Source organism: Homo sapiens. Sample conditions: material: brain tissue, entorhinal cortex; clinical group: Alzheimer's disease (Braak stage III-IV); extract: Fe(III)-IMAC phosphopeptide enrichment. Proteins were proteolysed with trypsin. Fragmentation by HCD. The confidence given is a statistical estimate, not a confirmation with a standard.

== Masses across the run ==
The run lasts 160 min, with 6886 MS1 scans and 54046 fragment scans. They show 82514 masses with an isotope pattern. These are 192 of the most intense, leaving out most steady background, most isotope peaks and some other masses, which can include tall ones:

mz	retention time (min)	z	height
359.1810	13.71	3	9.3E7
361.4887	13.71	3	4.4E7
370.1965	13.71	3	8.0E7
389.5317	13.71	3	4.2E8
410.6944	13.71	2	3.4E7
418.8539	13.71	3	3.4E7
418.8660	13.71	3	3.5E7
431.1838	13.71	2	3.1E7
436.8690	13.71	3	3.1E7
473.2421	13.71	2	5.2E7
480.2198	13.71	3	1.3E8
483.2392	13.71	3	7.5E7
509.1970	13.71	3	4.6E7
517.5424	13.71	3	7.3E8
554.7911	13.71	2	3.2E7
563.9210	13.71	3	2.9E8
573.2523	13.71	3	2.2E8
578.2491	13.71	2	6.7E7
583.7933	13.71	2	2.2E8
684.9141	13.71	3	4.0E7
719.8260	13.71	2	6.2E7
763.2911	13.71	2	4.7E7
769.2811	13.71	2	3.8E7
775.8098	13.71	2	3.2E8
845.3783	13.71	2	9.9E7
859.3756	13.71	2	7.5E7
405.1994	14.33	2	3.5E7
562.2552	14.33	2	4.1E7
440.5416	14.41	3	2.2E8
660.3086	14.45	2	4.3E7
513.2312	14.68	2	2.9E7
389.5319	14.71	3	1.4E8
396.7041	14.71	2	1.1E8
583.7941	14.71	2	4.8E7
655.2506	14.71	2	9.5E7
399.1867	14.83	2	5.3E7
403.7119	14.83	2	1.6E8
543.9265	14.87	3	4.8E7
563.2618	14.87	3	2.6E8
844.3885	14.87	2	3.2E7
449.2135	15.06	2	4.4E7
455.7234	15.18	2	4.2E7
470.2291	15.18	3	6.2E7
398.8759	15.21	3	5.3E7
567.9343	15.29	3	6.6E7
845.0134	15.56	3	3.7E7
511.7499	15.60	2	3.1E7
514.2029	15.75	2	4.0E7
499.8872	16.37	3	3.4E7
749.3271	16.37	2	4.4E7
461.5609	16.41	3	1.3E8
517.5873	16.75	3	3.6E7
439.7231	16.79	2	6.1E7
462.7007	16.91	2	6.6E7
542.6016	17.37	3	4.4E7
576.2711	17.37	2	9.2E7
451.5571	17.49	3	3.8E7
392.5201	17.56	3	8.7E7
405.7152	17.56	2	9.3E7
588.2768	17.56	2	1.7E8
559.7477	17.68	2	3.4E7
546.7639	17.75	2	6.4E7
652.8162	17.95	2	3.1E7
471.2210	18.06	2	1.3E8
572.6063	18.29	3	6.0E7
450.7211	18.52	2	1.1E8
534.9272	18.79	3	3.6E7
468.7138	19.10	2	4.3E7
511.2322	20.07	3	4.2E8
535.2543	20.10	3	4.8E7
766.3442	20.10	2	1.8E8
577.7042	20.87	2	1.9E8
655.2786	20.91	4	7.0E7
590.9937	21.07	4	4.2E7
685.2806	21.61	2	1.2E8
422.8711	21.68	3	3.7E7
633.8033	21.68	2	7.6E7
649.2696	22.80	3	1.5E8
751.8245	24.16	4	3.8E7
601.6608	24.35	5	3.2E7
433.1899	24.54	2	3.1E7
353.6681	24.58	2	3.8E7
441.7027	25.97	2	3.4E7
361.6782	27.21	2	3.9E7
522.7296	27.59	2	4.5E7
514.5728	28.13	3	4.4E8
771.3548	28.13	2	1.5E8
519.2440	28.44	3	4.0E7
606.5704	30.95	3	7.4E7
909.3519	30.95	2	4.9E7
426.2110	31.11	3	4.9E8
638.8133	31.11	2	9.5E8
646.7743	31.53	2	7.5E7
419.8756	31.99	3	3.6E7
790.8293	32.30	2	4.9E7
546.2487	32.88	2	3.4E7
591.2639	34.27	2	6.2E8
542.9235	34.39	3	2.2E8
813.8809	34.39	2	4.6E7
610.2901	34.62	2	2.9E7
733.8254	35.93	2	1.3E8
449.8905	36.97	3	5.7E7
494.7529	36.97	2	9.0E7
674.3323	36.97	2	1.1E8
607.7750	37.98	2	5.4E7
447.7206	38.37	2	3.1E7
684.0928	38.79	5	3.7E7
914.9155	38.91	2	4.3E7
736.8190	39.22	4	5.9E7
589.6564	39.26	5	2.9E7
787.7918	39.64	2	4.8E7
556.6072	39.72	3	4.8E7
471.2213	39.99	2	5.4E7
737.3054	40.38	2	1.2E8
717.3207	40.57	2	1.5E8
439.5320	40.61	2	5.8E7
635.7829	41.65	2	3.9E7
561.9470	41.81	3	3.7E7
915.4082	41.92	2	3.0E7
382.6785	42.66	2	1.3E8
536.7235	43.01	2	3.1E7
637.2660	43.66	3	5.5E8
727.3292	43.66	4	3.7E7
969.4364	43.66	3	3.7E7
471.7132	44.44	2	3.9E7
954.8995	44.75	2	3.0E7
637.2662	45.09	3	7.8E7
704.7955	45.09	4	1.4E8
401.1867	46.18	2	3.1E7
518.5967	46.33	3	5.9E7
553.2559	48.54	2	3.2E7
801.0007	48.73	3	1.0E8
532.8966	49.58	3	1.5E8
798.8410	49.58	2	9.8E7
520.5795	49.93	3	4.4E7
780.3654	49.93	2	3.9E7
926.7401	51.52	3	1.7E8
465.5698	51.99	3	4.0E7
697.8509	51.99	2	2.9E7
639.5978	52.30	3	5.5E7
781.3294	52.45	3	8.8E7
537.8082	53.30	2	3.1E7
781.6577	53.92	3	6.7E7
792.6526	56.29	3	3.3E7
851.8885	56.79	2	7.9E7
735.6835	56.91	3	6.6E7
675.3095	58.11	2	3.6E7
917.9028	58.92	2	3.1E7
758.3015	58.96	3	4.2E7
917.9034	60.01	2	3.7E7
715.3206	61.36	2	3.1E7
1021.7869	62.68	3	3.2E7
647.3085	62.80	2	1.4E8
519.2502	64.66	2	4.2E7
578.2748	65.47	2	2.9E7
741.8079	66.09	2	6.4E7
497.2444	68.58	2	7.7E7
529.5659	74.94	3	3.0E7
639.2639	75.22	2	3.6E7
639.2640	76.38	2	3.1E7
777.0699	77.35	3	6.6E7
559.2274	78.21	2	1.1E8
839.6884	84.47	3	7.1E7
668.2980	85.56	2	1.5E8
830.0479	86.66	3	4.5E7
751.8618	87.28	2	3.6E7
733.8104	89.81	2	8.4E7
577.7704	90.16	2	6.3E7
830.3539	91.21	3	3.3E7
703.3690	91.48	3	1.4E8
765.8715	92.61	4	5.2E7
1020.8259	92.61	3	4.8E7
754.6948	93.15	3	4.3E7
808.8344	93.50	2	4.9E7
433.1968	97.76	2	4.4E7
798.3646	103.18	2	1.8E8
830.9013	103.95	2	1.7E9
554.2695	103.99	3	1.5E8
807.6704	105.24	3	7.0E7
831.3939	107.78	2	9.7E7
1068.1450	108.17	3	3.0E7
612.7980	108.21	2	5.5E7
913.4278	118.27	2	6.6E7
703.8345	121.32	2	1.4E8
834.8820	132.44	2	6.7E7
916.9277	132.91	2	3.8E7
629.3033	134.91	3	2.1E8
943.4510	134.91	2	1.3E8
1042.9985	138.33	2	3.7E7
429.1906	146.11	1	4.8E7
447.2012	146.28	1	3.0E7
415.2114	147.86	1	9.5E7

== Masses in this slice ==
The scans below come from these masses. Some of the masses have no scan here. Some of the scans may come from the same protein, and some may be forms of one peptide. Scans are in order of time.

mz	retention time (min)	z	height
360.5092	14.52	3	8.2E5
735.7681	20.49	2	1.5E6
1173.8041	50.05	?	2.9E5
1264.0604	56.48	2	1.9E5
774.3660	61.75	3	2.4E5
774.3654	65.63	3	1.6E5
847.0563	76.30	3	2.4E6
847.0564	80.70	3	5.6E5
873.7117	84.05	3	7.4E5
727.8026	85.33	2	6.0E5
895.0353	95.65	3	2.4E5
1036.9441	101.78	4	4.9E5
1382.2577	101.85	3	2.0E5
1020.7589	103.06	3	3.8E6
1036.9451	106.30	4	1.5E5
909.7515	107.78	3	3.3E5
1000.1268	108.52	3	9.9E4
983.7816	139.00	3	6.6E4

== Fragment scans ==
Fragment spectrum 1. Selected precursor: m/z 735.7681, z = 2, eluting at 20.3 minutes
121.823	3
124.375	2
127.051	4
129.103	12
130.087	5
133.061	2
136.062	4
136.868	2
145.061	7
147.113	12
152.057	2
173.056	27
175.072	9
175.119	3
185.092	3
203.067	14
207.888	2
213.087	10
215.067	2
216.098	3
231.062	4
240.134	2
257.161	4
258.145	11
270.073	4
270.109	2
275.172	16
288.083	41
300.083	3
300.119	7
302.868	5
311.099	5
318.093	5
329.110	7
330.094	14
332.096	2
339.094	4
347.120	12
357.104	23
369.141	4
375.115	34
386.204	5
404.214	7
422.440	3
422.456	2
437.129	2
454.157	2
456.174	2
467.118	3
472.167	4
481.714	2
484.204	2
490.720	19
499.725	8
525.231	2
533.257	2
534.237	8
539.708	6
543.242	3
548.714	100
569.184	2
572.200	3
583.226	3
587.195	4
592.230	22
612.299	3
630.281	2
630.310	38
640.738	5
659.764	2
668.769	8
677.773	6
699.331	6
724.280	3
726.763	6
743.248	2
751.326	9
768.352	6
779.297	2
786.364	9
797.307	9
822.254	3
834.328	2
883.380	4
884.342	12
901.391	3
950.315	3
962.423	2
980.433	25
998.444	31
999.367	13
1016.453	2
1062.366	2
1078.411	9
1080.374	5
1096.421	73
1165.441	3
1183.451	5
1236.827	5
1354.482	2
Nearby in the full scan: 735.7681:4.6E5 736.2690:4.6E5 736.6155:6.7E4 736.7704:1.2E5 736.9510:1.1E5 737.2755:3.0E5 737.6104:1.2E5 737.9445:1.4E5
Interpreted peaks:
147.11	y1 +K
275.17	y2 +Q
404.21	y3 +E
533.26	y4 +E
630.31	y5 +P
797.31	y6 +S[+79.9663]
884.34	y7 +S
999.37	y8 +D
1096.42	y9 +P
548.71	y9^2
1183.45	y10 +S
592.23	y10^2
173.06	b2 +GD
288.08	b3 +D
375.12	b4 +S
472.17	b5 +P
587.20	b6 +D
129.10	y1-H2O
130.09	y1-NH3
257.16	y2-H2O
258.15	y2-NH3
386.20	y3-H2O
612.30	y5-H2O
699.33	y6-H3PO4
779.30	y6-H2O
786.36	y7-H3PO4
901.39	y8-H3PO4
998.44	y9-H3PO4
1078.41	y9-H2O
499.73	y9-H3PO4^2
539.71	y9-H2O^2
1165.44	y10-H2O
543.24	y10-H3PO4^2
583.23	y10-H2O^2
640.74	y11-H2O^2
270.07	b3-H2O
357.10	b4-H2O
454.16	b5-H2O
569.18	b6-H2O
743.25	b8-H3PO4
145.06	a2
347.12	a4
726.76	precursor-H2O^2
175.07	int. DS-CO
185.09	int. SP
203.07	int. DS
213.09	int. PD
231.06	int. DD
300.08	int. DDS-H2O
300.12	int. DSP
318.09	int. DDS
467.12	int. PDSS[+79.9663]
484.20	int. PEEQ
Leading candidate: GDDSPDSS[+79.9663]PEEQK
Reliability: almost certain, 99%

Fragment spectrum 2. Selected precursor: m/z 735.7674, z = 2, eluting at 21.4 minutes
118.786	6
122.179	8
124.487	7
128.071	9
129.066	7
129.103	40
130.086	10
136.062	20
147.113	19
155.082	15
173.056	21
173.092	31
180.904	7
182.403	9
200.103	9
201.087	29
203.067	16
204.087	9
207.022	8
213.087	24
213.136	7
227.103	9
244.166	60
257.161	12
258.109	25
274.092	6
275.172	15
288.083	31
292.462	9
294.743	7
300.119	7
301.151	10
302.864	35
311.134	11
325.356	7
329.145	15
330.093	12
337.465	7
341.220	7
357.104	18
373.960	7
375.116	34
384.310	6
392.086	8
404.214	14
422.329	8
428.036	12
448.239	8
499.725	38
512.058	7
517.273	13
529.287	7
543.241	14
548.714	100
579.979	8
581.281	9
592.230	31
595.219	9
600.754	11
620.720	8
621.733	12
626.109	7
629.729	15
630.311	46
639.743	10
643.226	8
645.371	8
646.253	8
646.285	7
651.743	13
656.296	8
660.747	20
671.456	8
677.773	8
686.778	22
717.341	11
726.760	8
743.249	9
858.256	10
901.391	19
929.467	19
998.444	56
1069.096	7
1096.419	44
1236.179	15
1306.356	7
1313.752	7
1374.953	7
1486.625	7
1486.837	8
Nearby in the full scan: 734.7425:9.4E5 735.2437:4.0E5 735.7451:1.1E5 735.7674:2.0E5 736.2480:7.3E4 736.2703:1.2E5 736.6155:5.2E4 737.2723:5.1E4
Same precursor as scan 1. A modification may sit on another residue here, which would move the fragments between the two sites. Recurring here: that scan's b4, y1, y2, y3, y5, y9, y9^2 and y10^2.
Interpreted peaks:
147.11	y1 +K
275.17	y2 +Q
404.21	y3 +E
630.31	y5 +PE
717.34	y6 +S
1096.42	y9 +PDS[+79.9663]
548.71	y9^2
592.23	y10^2 +S
173.06	b2 +GD
288.08	b3 +D
375.12	b4 +S
129.10	y1-H2O
130.09	y1-NH3
257.16	y2-H2O
901.39	y8-H3PO4
998.44	y9-H3PO4
499.73	y9-H3PO4^2
543.24	y10-H3PO4^2
600.75	y11-H3PO4^2
357.10	b4-H2O
743.25	b8-H3PO4
686.78	precursor-H3PO4^2
726.76	precursor-H2O^2
203.07	int. DS
213.09	int. PD
227.10	int. PE
258.11	int. EQ
300.12	int. DSP
Leading candidate: GDDSPDS[+79.9663]SPEEQK
Reliability: highly likely, 85%
Competing matches: GDDSPDSS[+79.9663]PEEQK - less likely, 10%

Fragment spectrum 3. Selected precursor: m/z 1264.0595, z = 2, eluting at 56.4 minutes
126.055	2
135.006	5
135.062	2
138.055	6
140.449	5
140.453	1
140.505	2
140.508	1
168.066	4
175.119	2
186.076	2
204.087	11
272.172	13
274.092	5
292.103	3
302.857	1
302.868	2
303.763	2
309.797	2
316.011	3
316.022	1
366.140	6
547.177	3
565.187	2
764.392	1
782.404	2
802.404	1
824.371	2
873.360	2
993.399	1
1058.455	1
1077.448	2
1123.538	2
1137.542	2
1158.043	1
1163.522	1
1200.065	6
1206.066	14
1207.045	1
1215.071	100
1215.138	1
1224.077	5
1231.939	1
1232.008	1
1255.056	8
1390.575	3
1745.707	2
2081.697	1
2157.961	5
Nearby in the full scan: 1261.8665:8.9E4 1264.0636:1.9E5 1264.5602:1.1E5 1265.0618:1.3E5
Interpreted peaks:
175.12	y1 +R
272.17	y2 +P
1077.45	y8
1390.58	y11 +PSE
1745.71	y14 +PEE
873.36	y14^2
1058.46	y17^2 +IQE
1163.52	y19^2 +PI
1207.05	y20^2 +S
782.40	b8
1137.54	b11 +PEE
824.37	y14-H3PO4^2
993.40	y16-NH3^2
1158.04	y20-H3PO4^2
764.39	b8-H2O
2157.96	b20-H3PO4
1215.07	precursor-H3PO4^2
1255.06	precursor-H2O^2
Leading candidate: GGSPIIQEPEEPSEHREESS[+79.9663]PR
Reliability: more likely than not, 80%
Competing matches: GGSPIIQEPEEPSEHREES[+79.9663]SPR - less likely, 5%

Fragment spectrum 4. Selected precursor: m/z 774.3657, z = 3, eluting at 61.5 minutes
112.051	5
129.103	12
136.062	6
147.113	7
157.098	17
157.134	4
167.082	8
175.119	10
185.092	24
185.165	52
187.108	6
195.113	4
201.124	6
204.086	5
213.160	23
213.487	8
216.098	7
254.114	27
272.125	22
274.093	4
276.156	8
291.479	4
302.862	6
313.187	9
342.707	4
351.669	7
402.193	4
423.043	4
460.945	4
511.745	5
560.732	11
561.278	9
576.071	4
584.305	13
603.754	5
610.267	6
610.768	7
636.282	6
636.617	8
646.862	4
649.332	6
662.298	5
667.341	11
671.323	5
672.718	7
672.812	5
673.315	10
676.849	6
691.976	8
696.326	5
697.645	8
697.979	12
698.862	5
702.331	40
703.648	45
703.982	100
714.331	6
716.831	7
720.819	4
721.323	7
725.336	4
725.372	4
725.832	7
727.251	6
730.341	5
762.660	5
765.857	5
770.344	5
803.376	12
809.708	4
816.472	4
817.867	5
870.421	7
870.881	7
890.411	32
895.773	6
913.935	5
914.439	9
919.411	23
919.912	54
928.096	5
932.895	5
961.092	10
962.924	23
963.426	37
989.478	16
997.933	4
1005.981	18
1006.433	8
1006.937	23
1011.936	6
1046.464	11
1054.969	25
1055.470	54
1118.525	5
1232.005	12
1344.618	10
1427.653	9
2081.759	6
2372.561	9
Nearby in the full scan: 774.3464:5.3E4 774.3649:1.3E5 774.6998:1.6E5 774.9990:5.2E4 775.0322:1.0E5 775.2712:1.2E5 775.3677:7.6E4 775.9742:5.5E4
Interpreted peaks:
147.11	y1 +K
276.16	y2 +E
702.33	y6
351.67	y6^2
803.38	y7 +T
402.19	y7^2
890.41	y8 +S
989.48	y9 +V
1118.53	y10 +E
1344.62	y12 +PE
672.81	y12^2
870.88	y15^2 +SKT[+79.9663]
919.41	y16^2 +P
962.92	y17^2 +S
1006.43	y18^2 +S
1054.97	y19^2 +P
703.65	y19^3
213.16	b2 +IV
129.10	y1-H2O
1427.65	y13-H3PO4
714.33	y13-H3PO4^2
870.42	y16-H3PO4^2
913.94	y17-H3PO4^2
997.93	y18-NH3^2
1005.98	y19-H3PO4^2
1046.46	y19-NH3^2
185.17	a2
254.11	int. PSS-H2O
272.13	int. PSS
313.19	int. PSK
584.31	int. PSSPSK
703.98	y19^3+i
914.44	y17-H3PO4^2+i
963.43	y17^2+i
1055.47	y19^2+i
Leading candidate: IVPSSPSKT[+79.9663]PEEVSTPAEEEK
Reliability: highly likely, 95%

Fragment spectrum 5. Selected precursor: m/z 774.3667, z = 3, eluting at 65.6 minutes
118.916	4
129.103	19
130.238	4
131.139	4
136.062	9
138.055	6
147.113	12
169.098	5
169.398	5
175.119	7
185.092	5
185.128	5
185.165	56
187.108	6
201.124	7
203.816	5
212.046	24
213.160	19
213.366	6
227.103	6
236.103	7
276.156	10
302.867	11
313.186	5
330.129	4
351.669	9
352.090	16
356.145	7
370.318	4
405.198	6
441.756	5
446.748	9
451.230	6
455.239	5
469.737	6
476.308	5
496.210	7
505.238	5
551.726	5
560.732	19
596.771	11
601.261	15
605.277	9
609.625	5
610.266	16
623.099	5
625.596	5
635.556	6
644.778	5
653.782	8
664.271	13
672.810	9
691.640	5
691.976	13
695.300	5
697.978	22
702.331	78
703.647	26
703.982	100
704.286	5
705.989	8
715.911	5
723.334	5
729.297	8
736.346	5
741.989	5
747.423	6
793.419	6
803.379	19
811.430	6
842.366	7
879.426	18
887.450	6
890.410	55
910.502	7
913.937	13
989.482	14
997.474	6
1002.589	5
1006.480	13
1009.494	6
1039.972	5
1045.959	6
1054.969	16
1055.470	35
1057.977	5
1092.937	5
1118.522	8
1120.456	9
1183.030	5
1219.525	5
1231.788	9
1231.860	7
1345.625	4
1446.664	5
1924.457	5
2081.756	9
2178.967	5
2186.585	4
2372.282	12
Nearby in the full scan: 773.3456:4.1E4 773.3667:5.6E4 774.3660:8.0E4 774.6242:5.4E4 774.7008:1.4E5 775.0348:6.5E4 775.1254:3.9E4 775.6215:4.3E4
Same precursor as scan 4, but 4 min later. A modification may sit on another residue here, which would move the fragments between the two sites. Recurring here: scan 4's y6^2, y7, y8, y9, y10, y12^2, y19^2 and y19^3.
Interpreted peaks:
147.11	y1 +K
276.16	y2 +E
405.20	y3 +E
605.28	y5 +AE
702.33	y6 +P
351.67	y6^2
803.38	y7 +T
890.41	y8 +S
989.48	y9 +V
1118.52	y10 +E
672.81	y12^2 +PE
723.33	y13^2 +T
879.43	y16^2 +PSK
1054.97	y19^2 +PSS[+79.9663]
703.65	y19^3
213.16	b2 +IV
129.10	y1-H2O
913.94	y17-H3PO4^2
1045.96	y19-H2O^2
185.17	a2
313.19	int. PSK
330.13	int. AEE
352.09	int. PSS[+79.9663]
356.15	int. PEE
664.27	int. PSS[+79.9663]PSK
1055.47	y19^2+i
Leading candidate: IVPSS[+79.9663]PSKTPEEVSTPAEEEK
Reliability: highly likely, 95%

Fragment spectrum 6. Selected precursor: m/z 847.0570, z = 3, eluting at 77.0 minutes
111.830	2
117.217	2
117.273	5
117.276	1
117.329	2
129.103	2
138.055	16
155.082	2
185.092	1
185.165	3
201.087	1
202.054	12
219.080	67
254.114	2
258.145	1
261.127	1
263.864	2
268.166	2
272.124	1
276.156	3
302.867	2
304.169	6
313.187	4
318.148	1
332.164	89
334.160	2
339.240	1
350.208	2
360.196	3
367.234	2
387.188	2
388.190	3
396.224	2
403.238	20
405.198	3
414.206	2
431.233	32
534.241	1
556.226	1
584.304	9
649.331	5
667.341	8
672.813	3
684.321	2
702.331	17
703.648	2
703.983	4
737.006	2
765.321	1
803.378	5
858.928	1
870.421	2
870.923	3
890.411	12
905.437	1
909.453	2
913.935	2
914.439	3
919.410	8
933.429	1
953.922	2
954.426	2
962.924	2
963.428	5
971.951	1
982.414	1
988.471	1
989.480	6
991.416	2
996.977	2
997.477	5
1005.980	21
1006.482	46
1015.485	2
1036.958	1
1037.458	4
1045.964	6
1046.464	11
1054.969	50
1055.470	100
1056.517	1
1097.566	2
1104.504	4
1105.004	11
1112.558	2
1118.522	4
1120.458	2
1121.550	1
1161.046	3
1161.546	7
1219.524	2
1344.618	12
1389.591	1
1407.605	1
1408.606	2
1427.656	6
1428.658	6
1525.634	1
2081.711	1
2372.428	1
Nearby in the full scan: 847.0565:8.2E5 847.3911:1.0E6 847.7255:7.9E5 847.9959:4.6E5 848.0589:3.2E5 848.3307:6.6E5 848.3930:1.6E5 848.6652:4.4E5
Compared with scan 5, this peptide measures about 218.07 Da heavier. Shared peaks include that scan's y3, y6, y7, y8, y9, y10, y12^2 and y19^2. Moved by the same mass: scan 5's b2 to 431.23 (b4 here).
Interpreted peaks:
276.16	y2 +EK
405.20	y3 +E
534.24	y4 +E
702.33	y6 +PA
803.38	y7 +T
890.41	y8 +S
989.48	y9 +V
1118.52	y10 +E
1344.62	y12 +PE
672.81	y12^2
1525.63	y13 +T[+79.9663]
962.92	y17^2
1054.97	y19^2 +PS
1104.50	y20^2 +V
1161.05	y21^2 +I
219.08	b2 +AM[+15.9949]
332.16	b3 +I
431.23	b4 +V
129.10	y1-H2O
258.15	y2-H2O
387.19	y3-H2O
684.32	y6-H2O
1427.66	y13-H3PO4
913.94	y17-H3PO4^2
953.92	y17-H2O^2
1005.98	y19-H3PO4^2
1045.96	y19-H2O^2
1046.46	y19-NH3^2
155.08	b2-CH4SO
268.17	b3-CH4SO
367.23	b4-CH4SO
1097.57	b11-H3PO4
304.17	a3
403.24	a4
185.09	int. PS
201.09	int. AE
254.11	int. PSS-H2O
261.13	int. M[+15.9949]I
272.12	int. PSS
313.19	int. PSK
360.20	int. M[+15.9949]IV
556.23	int. PAEEE
584.30	int. PSSPSK
914.44	y17-H3PO4^2+i
954.43	y17-H2O^2+i
1006.48	y19-H3PO4^2+i
1055.47	y19^2+i
1428.66	y13-H3PO4+i
Leading candidate: AM[+15.9949]IVPSSPSKT[+79.9663]PEEVSTPAEEEK
Reliability: highly likely, 90%
Competing matches: AM[+15.9949]IVPSSPS[+79.9663]KTPEEVSTPAEEEK - less likely, 5%

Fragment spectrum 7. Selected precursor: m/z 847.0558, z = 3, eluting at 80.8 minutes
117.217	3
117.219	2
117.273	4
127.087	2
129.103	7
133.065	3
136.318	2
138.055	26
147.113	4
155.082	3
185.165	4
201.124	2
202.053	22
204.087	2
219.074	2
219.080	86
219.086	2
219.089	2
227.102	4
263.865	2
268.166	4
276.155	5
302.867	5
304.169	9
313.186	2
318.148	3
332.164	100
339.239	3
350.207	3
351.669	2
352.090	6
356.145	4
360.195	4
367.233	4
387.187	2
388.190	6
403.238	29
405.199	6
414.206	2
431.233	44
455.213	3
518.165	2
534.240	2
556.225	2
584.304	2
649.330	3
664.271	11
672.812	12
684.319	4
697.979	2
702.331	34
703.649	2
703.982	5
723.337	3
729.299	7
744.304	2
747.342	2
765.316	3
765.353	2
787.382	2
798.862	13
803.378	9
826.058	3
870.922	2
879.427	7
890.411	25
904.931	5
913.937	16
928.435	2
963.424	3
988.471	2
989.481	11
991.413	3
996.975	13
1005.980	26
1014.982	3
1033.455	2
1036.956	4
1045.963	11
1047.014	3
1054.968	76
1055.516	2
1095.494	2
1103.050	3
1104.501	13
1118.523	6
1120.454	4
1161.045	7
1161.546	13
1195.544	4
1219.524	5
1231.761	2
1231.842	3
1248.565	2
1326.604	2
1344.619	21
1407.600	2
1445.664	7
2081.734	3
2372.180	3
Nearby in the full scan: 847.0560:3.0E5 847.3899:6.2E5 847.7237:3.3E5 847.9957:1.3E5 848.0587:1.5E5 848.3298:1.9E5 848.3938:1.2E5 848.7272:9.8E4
The same precursor as scan 6, but 4 min later. A modification may sit on another residue here, which would move the fragments between the two sites. The peaks in common include that scan's y8, y9, y10, y12, y12^2, y19^2, y20^2 and y21^2.
Interpreted peaks:
147.11	y1 +K
276.16	y2 +E
405.20	y3 +E
534.24	y4 +E
702.33	y6 +PA
351.67	y6^2
803.38	y7 +T
890.41	y8 +S
989.48	y9 +V
1118.52	y10 +E
1344.62	y12 +PE
672.81	y12^2
1445.66	y13 +T
723.34	y13^2
787.38	y14^2 +K
879.43	y16^2 +PS
1054.97	y19^2 +PSS[+79.9663]
1104.50	y20^2 +V
1161.05	y21^2 +I
219.08	b2 +AM[+15.9949]
332.16	b3 +I
431.23	b4 +V
1195.54	b11
129.10	y1-H2O
387.19	y3-H2O
684.32	y6-H2O
1326.60	y12-H2O
913.94	y17-H3PO4^2
1005.98	y19-H3PO4^2
1045.96	y19-H2O^2
1055.52	y20-H3PO4^2
1095.49	y20-H2O^2
155.08	b2-CH4SO
268.17	b3-CH4SO
367.23	b4-CH4SO
304.17	a3
403.24	a4
227.10	int. PE
313.19	int. PSK
352.09	int. PSS[+79.9663]
356.15	int. PEE
360.20	int. M[+15.9949]IV
455.21	int. PEEV
556.23	int. PAEEE
664.27	int. PSS[+79.9663]PSK
1161.55	y21^2+i
Leading candidate: AM[+15.9949]IVPSS[+79.9663]PSKTPEEVSTPAEEEK
Reliability: almost certain, 98%

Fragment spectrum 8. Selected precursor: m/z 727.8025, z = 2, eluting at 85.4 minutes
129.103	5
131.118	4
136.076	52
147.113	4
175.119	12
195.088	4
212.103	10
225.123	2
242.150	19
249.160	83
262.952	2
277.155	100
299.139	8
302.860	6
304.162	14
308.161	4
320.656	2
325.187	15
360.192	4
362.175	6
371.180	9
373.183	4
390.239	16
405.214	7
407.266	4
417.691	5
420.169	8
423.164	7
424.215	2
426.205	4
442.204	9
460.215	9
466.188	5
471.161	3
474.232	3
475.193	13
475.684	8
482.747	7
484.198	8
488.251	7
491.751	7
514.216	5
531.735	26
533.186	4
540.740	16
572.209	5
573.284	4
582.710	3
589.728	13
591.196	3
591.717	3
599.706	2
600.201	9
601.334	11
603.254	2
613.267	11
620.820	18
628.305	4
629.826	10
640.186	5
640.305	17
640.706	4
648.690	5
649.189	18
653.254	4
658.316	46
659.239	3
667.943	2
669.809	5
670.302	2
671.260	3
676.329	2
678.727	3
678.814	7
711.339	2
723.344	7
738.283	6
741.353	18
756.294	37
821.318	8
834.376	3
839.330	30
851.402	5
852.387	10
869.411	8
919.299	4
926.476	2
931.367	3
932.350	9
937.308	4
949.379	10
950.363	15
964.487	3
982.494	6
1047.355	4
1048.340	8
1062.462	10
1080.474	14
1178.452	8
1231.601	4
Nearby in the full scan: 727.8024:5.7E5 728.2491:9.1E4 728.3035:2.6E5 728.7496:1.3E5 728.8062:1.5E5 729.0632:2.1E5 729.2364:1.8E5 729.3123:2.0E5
Interpreted peaks:
175.12	y1 +R
304.16	y2 +E
471.16	y3 +S[+79.9663]
659.24	y5 +TS
756.29	y6 +P
937.31	y7 +T[+79.9663]
533.19	y8^2 +Q
1178.45	y9 +L
589.73	y9^2
671.26	y10^2 +Y
277.16	b2 +LY
390.24	b3 +L
373.18	y3-H3PO4
460.22	y4-H3PO4
658.32	y6-H3PO4
738.28	y6-H2O
839.33	y7-H3PO4
919.30	y7-H2O
420.17	y7-H3PO4^2
1047.36	y8-H2O
1048.34	y8-NH3
484.20	y8-H3PO4^2
1080.47	y9-H3PO4
540.74	y9-H3PO4^2
601.33	b5-H3PO4
249.16	a2
678.81	precursor-H3PO4^2
242.15	int. LQ
405.21	int. YLQ
423.16	int. LQT[+79.9663]
136.08	immonium Y
Leading candidate: LYLQT[+79.9663]PTSS[+79.9663]ER
Reliability: almost certain, 98%

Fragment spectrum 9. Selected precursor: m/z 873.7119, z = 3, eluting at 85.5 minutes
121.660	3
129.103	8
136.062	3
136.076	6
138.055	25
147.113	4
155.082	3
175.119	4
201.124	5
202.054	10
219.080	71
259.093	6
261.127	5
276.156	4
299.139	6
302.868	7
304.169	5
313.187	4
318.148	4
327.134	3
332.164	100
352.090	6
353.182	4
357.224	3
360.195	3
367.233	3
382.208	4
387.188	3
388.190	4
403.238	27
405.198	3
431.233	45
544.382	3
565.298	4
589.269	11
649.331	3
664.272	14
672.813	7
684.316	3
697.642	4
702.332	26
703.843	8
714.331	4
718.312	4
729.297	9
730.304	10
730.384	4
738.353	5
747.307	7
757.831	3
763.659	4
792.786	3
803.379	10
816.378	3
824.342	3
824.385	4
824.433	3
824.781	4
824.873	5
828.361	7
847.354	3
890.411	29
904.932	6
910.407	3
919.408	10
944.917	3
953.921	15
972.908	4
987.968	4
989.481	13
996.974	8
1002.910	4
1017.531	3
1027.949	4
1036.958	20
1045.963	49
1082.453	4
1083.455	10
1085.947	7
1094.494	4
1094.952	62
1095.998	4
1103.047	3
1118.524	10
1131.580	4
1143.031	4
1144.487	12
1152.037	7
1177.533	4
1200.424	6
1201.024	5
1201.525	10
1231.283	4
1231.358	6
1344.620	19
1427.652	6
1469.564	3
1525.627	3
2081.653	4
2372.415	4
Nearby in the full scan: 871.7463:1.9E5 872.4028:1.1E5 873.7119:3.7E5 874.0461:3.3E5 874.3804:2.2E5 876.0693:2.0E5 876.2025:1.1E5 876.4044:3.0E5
Compared with scan 6, this peptide measures about 79.96 Da heavier. The peaks in common include scan 6's y6, y7, y8, y9, y10, y12, y12^2 and y13. Moved by the same mass, divided by the ion's charge: that scan's y17^2 to 1002.91, y19^2 to 1094.95, y20^2 to 1144.49, y21^2 to 1201.02.
Interpreted peaks:
147.11	y1 +K
276.16	y2 +E
405.20	y3 +E
702.33	y6 +PAE
803.38	y7 +T
890.41	y8 +S
989.48	y9 +V
1118.52	y10 +E
1344.62	y12 +PE
672.81	y12^2
1525.63	y13 +T[+79.9663]
919.41	y16^2 +PSK
1002.91	y17^2 +S[+79.9663]
1094.95	y19^2 +PS
1144.49	y20^2 +V
1201.02	y21^2 +I
219.08	b2 +AM[+15.9949]
332.16	b3 +I
431.23	b4 +V
1094.49	b10
129.10	y1-H2O
387.19	y3-H2O
684.32	y6-H2O
1427.65	y13-H3PO4
714.33	y13-H3PO4^2
953.92	y17-H3PO4^2
1045.96	y19-H3PO4^2
1085.95	y19-H2O^2
1152.04	y21-H3PO4^2
155.08	b2-CH4SO
367.23	b4-CH4SO
1177.53	b11-H3PO4
589.27	b11-H3PO4^2
816.38	b15-H3PO4^2
910.41	b17-H3PO4^2
304.17	a3
403.24	a4
259.09	int. EE
261.13	int. M[+15.9949]I
313.19	int. PSK
352.09	int. PSS[+79.9663]
360.20	int. M[+15.9949]IV
664.27	int. PSS[+79.9663]PSK
1201.53	y21^2+i
Leading candidate: AM[+15.9949]IVPSS[+79.9663]PSKT[+79.9663]PEEVSTPAEEEK
Reliability: highly likely, 95%

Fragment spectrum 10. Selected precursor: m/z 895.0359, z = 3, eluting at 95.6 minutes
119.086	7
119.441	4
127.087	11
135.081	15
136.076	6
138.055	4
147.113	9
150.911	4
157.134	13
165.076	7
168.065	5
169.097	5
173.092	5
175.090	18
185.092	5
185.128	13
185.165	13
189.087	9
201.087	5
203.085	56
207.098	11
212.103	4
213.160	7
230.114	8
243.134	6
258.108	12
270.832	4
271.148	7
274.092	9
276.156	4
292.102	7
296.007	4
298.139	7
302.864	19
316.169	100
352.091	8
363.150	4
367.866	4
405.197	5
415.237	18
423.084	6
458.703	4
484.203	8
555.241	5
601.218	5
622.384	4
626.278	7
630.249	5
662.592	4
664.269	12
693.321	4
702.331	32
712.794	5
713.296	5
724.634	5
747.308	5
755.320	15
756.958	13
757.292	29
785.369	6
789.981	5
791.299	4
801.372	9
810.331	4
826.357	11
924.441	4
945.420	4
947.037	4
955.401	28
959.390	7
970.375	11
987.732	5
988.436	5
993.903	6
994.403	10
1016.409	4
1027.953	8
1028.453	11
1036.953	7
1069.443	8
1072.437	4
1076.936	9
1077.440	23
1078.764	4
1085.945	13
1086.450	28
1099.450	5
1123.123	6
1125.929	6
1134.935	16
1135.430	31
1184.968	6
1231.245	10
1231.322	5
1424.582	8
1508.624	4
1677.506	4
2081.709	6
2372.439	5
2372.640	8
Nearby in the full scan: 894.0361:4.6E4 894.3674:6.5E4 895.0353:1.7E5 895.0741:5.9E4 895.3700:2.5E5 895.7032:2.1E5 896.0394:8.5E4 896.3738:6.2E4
Interpreted peaks:
147.11	y1 +K
276.16	y2 +E
405.20	y3 +E
702.33	y6 +PAE
970.38	y8 +ST[+79.9663]
1069.44	y9 +V
664.27	y11^2 +EE
1424.58	y12 +P
712.79	y12^2
959.39	y16^2
1134.94	y19^2 +PSS[+79.9663]
789.98	y20^3 +V
203.09	b2 +AM
316.17	b3 +I
415.24	b4 +V
785.37	y7-H3PO4
993.90	y17-H3PO4^2
1085.95	y19-H3PO4^2
1125.93	y19-H2O^2
175.09	a2
298.14	int. PAE
352.09	int. PSS[+79.9663]
713.30	y12^2+i
994.40	y17-H3PO4^2+i
1086.45	y19-H3PO4^2+i
1135.43	y19^2+i
Leading candidate: AMIVPSS[+79.9663]PSKT[+79.9663]PEEVST[+79.9663]PAEEEK
Reliability: about even, 45%
Competing matches: AMIVPSS[+79.9663]PS[+79.9663]KTPEEVST[+79.9663]PAEEEK - less likely, 35%; AMIVPSS[+79.9663]PSKT[+79.9663]PEEVS[+79.9663]TPAEEEK - less likely, 5%; AMIVPSS[+79.9663]PS[+79.9663]KTPEEVS[+79.9663]TPAEEEK - less likely, 5%

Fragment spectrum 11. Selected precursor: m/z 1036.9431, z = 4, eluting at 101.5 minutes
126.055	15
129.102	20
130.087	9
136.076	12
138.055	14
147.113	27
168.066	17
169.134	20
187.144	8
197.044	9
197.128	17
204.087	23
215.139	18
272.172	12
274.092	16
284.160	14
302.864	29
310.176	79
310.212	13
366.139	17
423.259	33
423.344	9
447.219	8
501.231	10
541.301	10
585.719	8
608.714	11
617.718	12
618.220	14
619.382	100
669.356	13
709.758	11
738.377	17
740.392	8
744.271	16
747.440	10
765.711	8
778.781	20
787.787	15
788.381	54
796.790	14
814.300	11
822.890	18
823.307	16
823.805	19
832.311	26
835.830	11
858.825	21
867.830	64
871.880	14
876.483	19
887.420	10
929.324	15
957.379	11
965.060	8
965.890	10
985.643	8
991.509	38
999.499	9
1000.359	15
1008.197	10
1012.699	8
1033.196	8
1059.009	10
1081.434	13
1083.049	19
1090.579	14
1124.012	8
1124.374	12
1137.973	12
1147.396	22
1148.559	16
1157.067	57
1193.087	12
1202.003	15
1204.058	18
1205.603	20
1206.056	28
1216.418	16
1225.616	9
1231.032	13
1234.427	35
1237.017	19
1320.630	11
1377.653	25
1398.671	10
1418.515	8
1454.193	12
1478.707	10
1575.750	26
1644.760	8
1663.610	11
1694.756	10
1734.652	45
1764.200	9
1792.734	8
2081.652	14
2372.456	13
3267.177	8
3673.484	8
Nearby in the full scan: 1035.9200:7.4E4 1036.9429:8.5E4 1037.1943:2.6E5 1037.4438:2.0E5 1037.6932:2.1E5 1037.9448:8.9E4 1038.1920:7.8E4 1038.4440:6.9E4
Interpreted peaks:
147.11	y1 +K
310.18	y2 +Y
423.26	y3 +I
619.38	y5 +PV
747.44	y6 +Q
876.48	y7 +E
991.51	y8 +D
1090.58	y9 +V
1205.60	y10 +D
1320.63	y11 +D
1377.65	y12 +G
1478.71	y13 +T
1575.75	y14 +P
788.38	y14^2
871.88	y15^2 +S[+79.9663]
1206.06	y22^2
929.32	b8
1000.36	b9 +A
1147.40	b10 +M[+15.9949]
1234.43	b11 +S
617.72	b11^2
1418.52	b13 +PS
709.76	b13^2
796.79	b15^2 +SS
1663.61	b16 +A
832.31	b16^2
1734.65	b17 +A
867.83	b17^2
965.89	b19^2 +PV
1081.43	b22^2 +SSG
1137.97	b23^2 +L
1202.00	b24^2 +Q
129.10	y1-H2O
130.09	y1-NH3
1644.76	y15-H3PO4
822.89	y15-H3PO4^2
1059.01	y20-H3PO4^2
1157.07	y22-H3PO4^2
1216.42	b11-H2O
608.71	b11-H2O^2
744.27	b14-H2O^2
787.79	b15-H2O^2
823.31	b16-H2O^2
858.83	b17-H2O^2
169.13	int. PV-CO
197.13	int. PV
284.16	int. PVS
310.21	int. PVI
501.23	int. PSSSAA
541.30	int. PVSSGL
136.08	immonium Y
618.22	b11^2+i
823.81	b16-H2O^2+i
Leading candidate: IC[+57.0215]DGHGC[+57.0215]EAM[+15.9949]SPSSSAAPVSSGLQS[+79.9663]PTGDDVDEQPVIYK
Reliability: almost certain, 99%

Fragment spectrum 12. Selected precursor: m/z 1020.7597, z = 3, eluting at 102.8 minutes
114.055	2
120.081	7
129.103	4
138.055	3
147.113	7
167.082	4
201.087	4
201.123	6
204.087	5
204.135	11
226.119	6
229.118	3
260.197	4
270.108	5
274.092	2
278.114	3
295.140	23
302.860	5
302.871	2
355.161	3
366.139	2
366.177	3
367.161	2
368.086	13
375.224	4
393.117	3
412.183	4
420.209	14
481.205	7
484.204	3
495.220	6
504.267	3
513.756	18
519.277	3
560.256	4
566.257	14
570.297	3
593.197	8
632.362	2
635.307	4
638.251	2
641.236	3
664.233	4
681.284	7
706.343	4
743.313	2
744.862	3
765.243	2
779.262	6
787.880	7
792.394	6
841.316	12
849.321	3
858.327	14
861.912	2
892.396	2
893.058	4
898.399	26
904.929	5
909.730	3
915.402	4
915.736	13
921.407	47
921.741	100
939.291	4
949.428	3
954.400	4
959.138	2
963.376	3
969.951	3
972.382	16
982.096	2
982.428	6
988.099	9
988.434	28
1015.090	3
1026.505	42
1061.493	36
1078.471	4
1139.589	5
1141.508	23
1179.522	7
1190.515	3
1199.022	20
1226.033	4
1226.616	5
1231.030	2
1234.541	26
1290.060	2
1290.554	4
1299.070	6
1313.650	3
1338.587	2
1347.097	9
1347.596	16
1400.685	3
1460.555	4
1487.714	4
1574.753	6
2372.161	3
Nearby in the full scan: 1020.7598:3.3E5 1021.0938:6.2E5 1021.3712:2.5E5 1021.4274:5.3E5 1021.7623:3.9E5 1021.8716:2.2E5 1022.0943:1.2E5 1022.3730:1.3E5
Interpreted peaks:
147.11	y1 +K
204.14	y2 +G
420.21	y4 +SE
519.28	y5 +V
632.36	y6 +L
792.39	y7 +C[+57.0215]
1026.51	y9 +PH
513.76	y9^2
1139.59	y10 +L
570.30	y10^2
1226.62	y11 +S
1313.65	y12 +S
1400.69	y13 +S
1487.71	y14 +S
1574.75	y15 +S
787.88	y15^2
904.93	y17^2 +SF
1061.49	y20^2 +PSE
1141.51	y21^2 +C[+57.0215]
1199.02	y22^2 +D
1234.54	y23^2 +A
1347.10	y25^2 +PQ
898.40	y25^3
201.09	b2 +AE
368.09	b3 +S[+79.9663]
593.20	b5 +PQ
664.23	b6 +A
779.26	b7 +D
939.29	b8 +C[+57.0215]
129.10	y1-H2O
1190.52	y22-NH3^2
1226.03	y23-NH3^2
1290.06	y24-NH3^2
1338.59	y25-NH3^2
270.11	b3-H3PO4
367.16	b4-H3PO4
495.22	b5-H3PO4
566.26	b6-H3PO4
681.28	b7-H3PO4
841.32	b8-H3PO4
988.10	precursor-H3PO4^3
1015.09	precursor-NH3^3
201.12	int. SL
226.12	int. PQ
393.12	int. S[+79.9663]PQ
412.18	int. PQAD
120.08	immonium F
988.43	precursor-H3PO4^3+i
1290.55	y24-NH3^2+i
1347.60	y25^2+i
Leading candidate: AES[+79.9663]PQADC[+57.0215]PSESFSSSSSLPHC[+57.0215]LVSEGK
Reliability: almost certain, 99%

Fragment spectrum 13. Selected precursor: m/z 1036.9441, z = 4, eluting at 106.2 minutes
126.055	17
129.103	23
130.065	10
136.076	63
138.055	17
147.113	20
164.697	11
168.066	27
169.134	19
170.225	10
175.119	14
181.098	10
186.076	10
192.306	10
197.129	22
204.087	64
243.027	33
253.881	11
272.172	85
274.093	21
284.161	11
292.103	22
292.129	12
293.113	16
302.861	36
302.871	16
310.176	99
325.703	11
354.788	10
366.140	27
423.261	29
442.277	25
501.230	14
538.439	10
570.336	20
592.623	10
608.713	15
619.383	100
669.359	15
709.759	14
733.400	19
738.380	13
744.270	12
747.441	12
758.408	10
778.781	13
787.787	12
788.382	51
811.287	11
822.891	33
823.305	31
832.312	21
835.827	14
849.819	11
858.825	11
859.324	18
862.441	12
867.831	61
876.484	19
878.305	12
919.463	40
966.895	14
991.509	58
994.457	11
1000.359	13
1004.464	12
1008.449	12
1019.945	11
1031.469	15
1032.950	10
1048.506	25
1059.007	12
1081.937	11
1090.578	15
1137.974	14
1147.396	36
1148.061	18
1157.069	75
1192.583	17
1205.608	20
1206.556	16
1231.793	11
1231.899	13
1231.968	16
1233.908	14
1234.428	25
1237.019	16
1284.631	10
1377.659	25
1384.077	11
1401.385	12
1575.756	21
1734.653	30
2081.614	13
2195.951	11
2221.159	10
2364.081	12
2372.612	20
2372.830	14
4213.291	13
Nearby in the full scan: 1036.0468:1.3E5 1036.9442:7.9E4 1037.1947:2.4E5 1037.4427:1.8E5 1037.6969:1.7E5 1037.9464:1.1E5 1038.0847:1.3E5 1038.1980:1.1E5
The same precursor as scan 11, but 5 min later. Recurring here: scan 11's y6, y7, y8, y9, y10, y12, y14 and y14^2.
Interpreted peaks:
147.11	y1 +K
310.18	y2 +Y
423.26	y3 +I
619.38	y5 +PV
747.44	y6 +Q
876.48	y7 +E
991.51	y8 +D
1090.58	y9 +V
1205.61	y10 +D
1377.66	y12 +GD
1575.76	y14 +PT
788.38	y14^2
1000.36	b9
1147.40	b10 +M[+15.9949]
1234.43	b11 +S
709.76	b13^2 +PS
832.31	b16^2 +SSA
1734.65	b17 +A
867.83	b17^2
1137.97	b23^2
129.10	y1-H2O
822.89	y15-H3PO4^2
1059.01	y20-H3PO4^2
1157.07	y22-H3PO4^2
1192.58	y23-H3PO4^2
608.71	b11-H2O^2
744.27	b14-H2O^2
787.79	b15-H2O^2
823.31	b16-H2O^2
858.83	b17-H2O^2
169.13	int. PV-CO
197.13	int. PV
284.16	int. PVS
501.23	int. PSSSAA
136.08	immonium Y
859.32	b17-H2O^2+i
Leading candidate: IC[+57.0215]DGHGC[+57.0215]EAM[+15.9949]SPSSSAAPVSSGLQS[+79.9663]PTGDDVDEQPVIYK
Reliability: almost certain, 98%

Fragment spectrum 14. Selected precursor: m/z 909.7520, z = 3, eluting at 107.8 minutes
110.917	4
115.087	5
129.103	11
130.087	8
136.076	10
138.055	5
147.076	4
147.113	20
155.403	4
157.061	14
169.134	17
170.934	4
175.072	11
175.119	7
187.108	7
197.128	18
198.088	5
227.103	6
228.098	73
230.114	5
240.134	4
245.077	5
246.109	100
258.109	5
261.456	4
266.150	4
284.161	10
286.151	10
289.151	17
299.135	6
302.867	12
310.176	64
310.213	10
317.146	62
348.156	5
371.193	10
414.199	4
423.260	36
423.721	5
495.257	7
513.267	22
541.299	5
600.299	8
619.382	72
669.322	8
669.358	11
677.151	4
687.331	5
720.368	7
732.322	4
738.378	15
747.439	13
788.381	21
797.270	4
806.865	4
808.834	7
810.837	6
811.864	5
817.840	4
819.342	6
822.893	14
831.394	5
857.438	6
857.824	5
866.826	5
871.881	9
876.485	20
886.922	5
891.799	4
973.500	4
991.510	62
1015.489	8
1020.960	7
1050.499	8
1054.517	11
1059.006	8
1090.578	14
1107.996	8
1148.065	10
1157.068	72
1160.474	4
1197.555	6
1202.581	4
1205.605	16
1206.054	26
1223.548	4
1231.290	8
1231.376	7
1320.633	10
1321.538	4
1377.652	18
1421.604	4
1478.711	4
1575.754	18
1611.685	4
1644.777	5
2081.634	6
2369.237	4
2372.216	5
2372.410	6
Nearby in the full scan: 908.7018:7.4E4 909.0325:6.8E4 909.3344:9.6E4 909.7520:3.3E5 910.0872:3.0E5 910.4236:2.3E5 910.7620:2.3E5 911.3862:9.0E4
Compared with scan 11, the neutral mass is about 1417.51 Da lighter. Shared peaks include scan 11's y10, y11, y12, y13, y14, y14^2, y15^2 and y22^2. Moved by the same mass: that scan's b16 to 246.11 (b3 here), b17 to 317.15 (b4 here).
Interpreted peaks:
147.11	y1 +K
310.18	y2 +Y
423.26	y3 +I
619.38	y5 +PV
747.44	y6 +Q
876.49	y7 +E
991.51	y8 +D
1090.58	y9 +V
1205.61	y10 +D
1320.63	y11 +D
1377.65	y12 +G
1478.71	y13 +T
1575.75	y14 +P
788.38	y14^2
871.88	y15^2 +S[+79.9663]
1020.96	y18^2 +GLQ
1108.00	y20^2 +SS
1206.05	y22^2 +PV
175.07	b2 +SS
246.11	b3 +A
317.15	b4 +A
414.20	b5 +P
513.27	b6 +V
600.30	b7 +S
687.33	b8 +S
857.44	b10 +GL
129.10	y1-H2O
130.09	y1-NH3
973.50	y8-H2O
1644.78	y15-H3PO4
822.89	y15-H3PO4^2
886.92	y16-H3PO4^2
1015.49	y19-H3PO4^2
1059.01	y20-H3PO4^2
1157.07	y22-H3PO4^2
157.06	b2-H2O
228.10	b3-H2O
299.14	b4-H2O
495.26	b6-H2O
669.32	b8-H2O
1054.52	b12-H3PO4
147.08	a2
289.15	a4
169.13	int. PV-CO
187.11	int. VS
197.13	int. PV
230.11	int. SAA
240.13	int. AAP
245.08	int. DE
258.11	int. EQ
266.15	int. PVS-H2O
284.16	int. PVS
310.21	int. PVI
371.19	int. PVSS
541.30	int. PVSSGL
136.08	immonium Y
Leading candidate: SSAAPVSSGLQS[+79.9663]PTGDDVDEQPVIYK
Reliability: almost certain, 99%

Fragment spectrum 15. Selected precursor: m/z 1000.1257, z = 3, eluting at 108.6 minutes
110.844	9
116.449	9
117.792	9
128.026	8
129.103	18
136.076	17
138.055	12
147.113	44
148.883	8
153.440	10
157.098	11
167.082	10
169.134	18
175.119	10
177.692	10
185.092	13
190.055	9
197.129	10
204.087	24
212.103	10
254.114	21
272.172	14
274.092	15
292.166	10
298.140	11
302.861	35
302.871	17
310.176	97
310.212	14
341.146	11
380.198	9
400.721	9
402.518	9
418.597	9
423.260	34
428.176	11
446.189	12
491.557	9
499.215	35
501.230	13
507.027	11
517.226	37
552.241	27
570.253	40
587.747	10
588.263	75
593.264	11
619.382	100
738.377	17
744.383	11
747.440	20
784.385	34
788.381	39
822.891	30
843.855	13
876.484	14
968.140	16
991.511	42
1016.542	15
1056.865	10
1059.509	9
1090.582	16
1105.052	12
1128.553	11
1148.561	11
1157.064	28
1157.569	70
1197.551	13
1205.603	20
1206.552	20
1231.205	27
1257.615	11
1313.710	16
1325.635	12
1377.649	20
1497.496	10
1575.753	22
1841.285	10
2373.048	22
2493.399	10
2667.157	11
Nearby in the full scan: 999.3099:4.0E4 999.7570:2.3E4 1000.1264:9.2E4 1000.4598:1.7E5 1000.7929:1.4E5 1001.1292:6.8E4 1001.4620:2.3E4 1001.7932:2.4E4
Against scan 14, this peptide measures about 271.12 Da heavier. Shared peaks include scan 14's y6, y7, y8, y9, y10, y12, y14 and y14^2. Moved by the same mass: that scan's b2 to 446.19 (b5 here), b3 to 517.23 (b6 here), b4 to 588.26 (b7 here), b6 to 784.39 (b9 here), b10 to 1128.55 (b13 here).
Interpreted peaks:
147.11	y1 +K
310.18	y2 +Y
423.26	y3 +I
619.38	y5 +PV
747.44	y6 +Q
876.48	y7 +E
991.51	y8 +D
1090.58	y9 +V
1205.60	y10 +D
1377.65	y12 +GD
1575.75	y14 +PT
788.38	y14^2
185.09	b2 +SP
446.19	b5 +SSS
517.23	b6 +A
588.26	b7 +A
784.39	b9 +PV
1128.55	b13
129.10	y1-H2O
292.17	y2-H2O
822.89	y15-H3PO4^2
1157.06	y22-H3PO4^2
1197.55	y22-NH3^2
167.08	b2-H2O
254.11	b3-H2O
341.15	b4-H2O
428.18	b5-H2O
499.22	b6-H2O
570.25	b7-H2O
1325.64	b15-H3PO4
157.10	a2
169.13	int. PV-CO
197.13	int. PV
310.21	int. PVI
501.23	int. PSSSAA
136.08	immonium Y
1157.57	y22-H3PO4^2+i
Leading candidate: SPSSSAAPVSSGLQS[+79.9663]PTGDDVDEQPVIYK
Reliability: almost certain, 98%

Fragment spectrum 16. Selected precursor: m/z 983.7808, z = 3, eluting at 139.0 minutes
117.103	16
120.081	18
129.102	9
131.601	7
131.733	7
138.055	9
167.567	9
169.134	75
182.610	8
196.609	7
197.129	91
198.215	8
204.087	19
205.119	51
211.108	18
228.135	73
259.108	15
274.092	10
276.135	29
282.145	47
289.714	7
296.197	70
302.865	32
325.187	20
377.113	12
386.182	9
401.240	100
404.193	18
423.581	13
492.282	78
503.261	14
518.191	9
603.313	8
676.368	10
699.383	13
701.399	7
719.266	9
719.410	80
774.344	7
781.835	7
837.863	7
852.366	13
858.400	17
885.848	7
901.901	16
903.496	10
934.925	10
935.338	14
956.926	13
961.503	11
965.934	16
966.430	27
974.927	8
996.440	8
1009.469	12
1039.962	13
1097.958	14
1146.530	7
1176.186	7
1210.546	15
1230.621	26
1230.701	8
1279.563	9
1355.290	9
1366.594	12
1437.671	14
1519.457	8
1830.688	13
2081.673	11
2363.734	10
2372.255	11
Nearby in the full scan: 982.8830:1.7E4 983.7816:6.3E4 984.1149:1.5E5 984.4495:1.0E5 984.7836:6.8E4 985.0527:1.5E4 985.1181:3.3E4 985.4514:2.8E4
Interpreted peaks:
205.12	y2 +VS
401.24	y4 +PV
676.37	y6 +FQ
228.14	b2 +VQ
325.19	b3 +P
719.41	b7
903.50	b9 +PS
1437.67	b14
211.11	b2-NH3
701.40	b7-H2O
282.15	int. PPS
296.20	int. PVV
404.19	int. QFQ
492.28	int. PPSPL
503.26	int. VQFQ
518.19	int. PSSMD
120.08	immonium F
Leading candidate: VQPPSPLPSSMDSNSS[+79.9663]PEEVQFQPVVS
Reliability: more likely than not, 75%
Competing matches: VQPPSPLPSSMDSNS[+79.9663]SPEEVQFQPVVS - less likely, 10%

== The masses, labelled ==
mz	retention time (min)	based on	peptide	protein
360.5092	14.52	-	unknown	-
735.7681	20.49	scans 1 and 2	GDDSPDSS[+79.9663]PEEQK	ANK2
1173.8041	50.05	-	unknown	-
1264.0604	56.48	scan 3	GGSPIIQEPEEPSEHREESS[+79.9663]PR (site uncertain)	ANK2
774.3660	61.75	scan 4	IVPSSPSKT[+79.9663]PEEVSTPAEEEK	ANK2
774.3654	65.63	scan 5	IVPSS[+79.9663]PSKTPEEVSTPAEEEK	ANK2
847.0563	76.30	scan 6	AM[+15.9949]IVPSSPSKT[+79.9663]PEEVSTPAEEEK (site uncertain)	ANK2
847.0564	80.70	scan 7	AM[+15.9949]IVPSS[+79.9663]PSKTPEEVSTPAEEEK	ANK2
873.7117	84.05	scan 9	AM[+15.9949]IVPSS[+79.9663]PSKT[+79.9663]PEEVSTPAEEEK	ANK2
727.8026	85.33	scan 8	LYLQT[+79.9663]PTSS[+79.9663]ER	ANK2
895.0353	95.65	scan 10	AMIVPSS[+79.9663]PSKT[+79.9663]PEEVST[+79.9663]PAEEEK (site uncertain)	ANK2
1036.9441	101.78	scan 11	IC[+57.0215]DGHGC[+57.0215]EAM[+15.9949]SPSSSAAPVSSGLQS[+79.9663]PTGDDVDEQPVIYK	ANK2
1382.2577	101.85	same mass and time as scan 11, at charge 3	IC[+57.0215]DGHGC[+57.0215]EAM[+15.9949]SPSSSAAPVSSGLQS[+79.9663]PTGDDVDEQPVIYK	ANK2
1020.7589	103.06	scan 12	AES[+79.9663]PQADC[+57.0215]PSESFSSSSSLPHC[+57.0215]LVSEGK	ANK2
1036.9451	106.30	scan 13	IC[+57.0215]DGHGC[+57.0215]EAM[+15.9949]SPSSSAAPVSSGLQS[+79.9663]PTGDDVDEQPVIYK	ANK2
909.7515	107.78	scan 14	SSAAPVSSGLQS[+79.9663]PTGDDVDEQPVIYK	ANK2
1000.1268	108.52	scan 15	SPSSSAAPVSSGLQS[+79.9663]PTGDDVDEQPVIYK	ANK2
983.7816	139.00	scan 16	VQPPSPLPSSMDSNSS[+79.9663]PEEVQFQPVVS (site uncertain)	ANK2

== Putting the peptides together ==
- Scans 1, 2, 3, 4, 5, 6, 7, 8, 9, 10, 11, 12, 13, 14, 15 and 16: 10 peptides of Ankyrin-2 (ANK2, Q01484). These scans cover residues 2689-2715, 2771-2809, 2832-2859, 3270-3282 and 3787-3842 of its 3957 residues.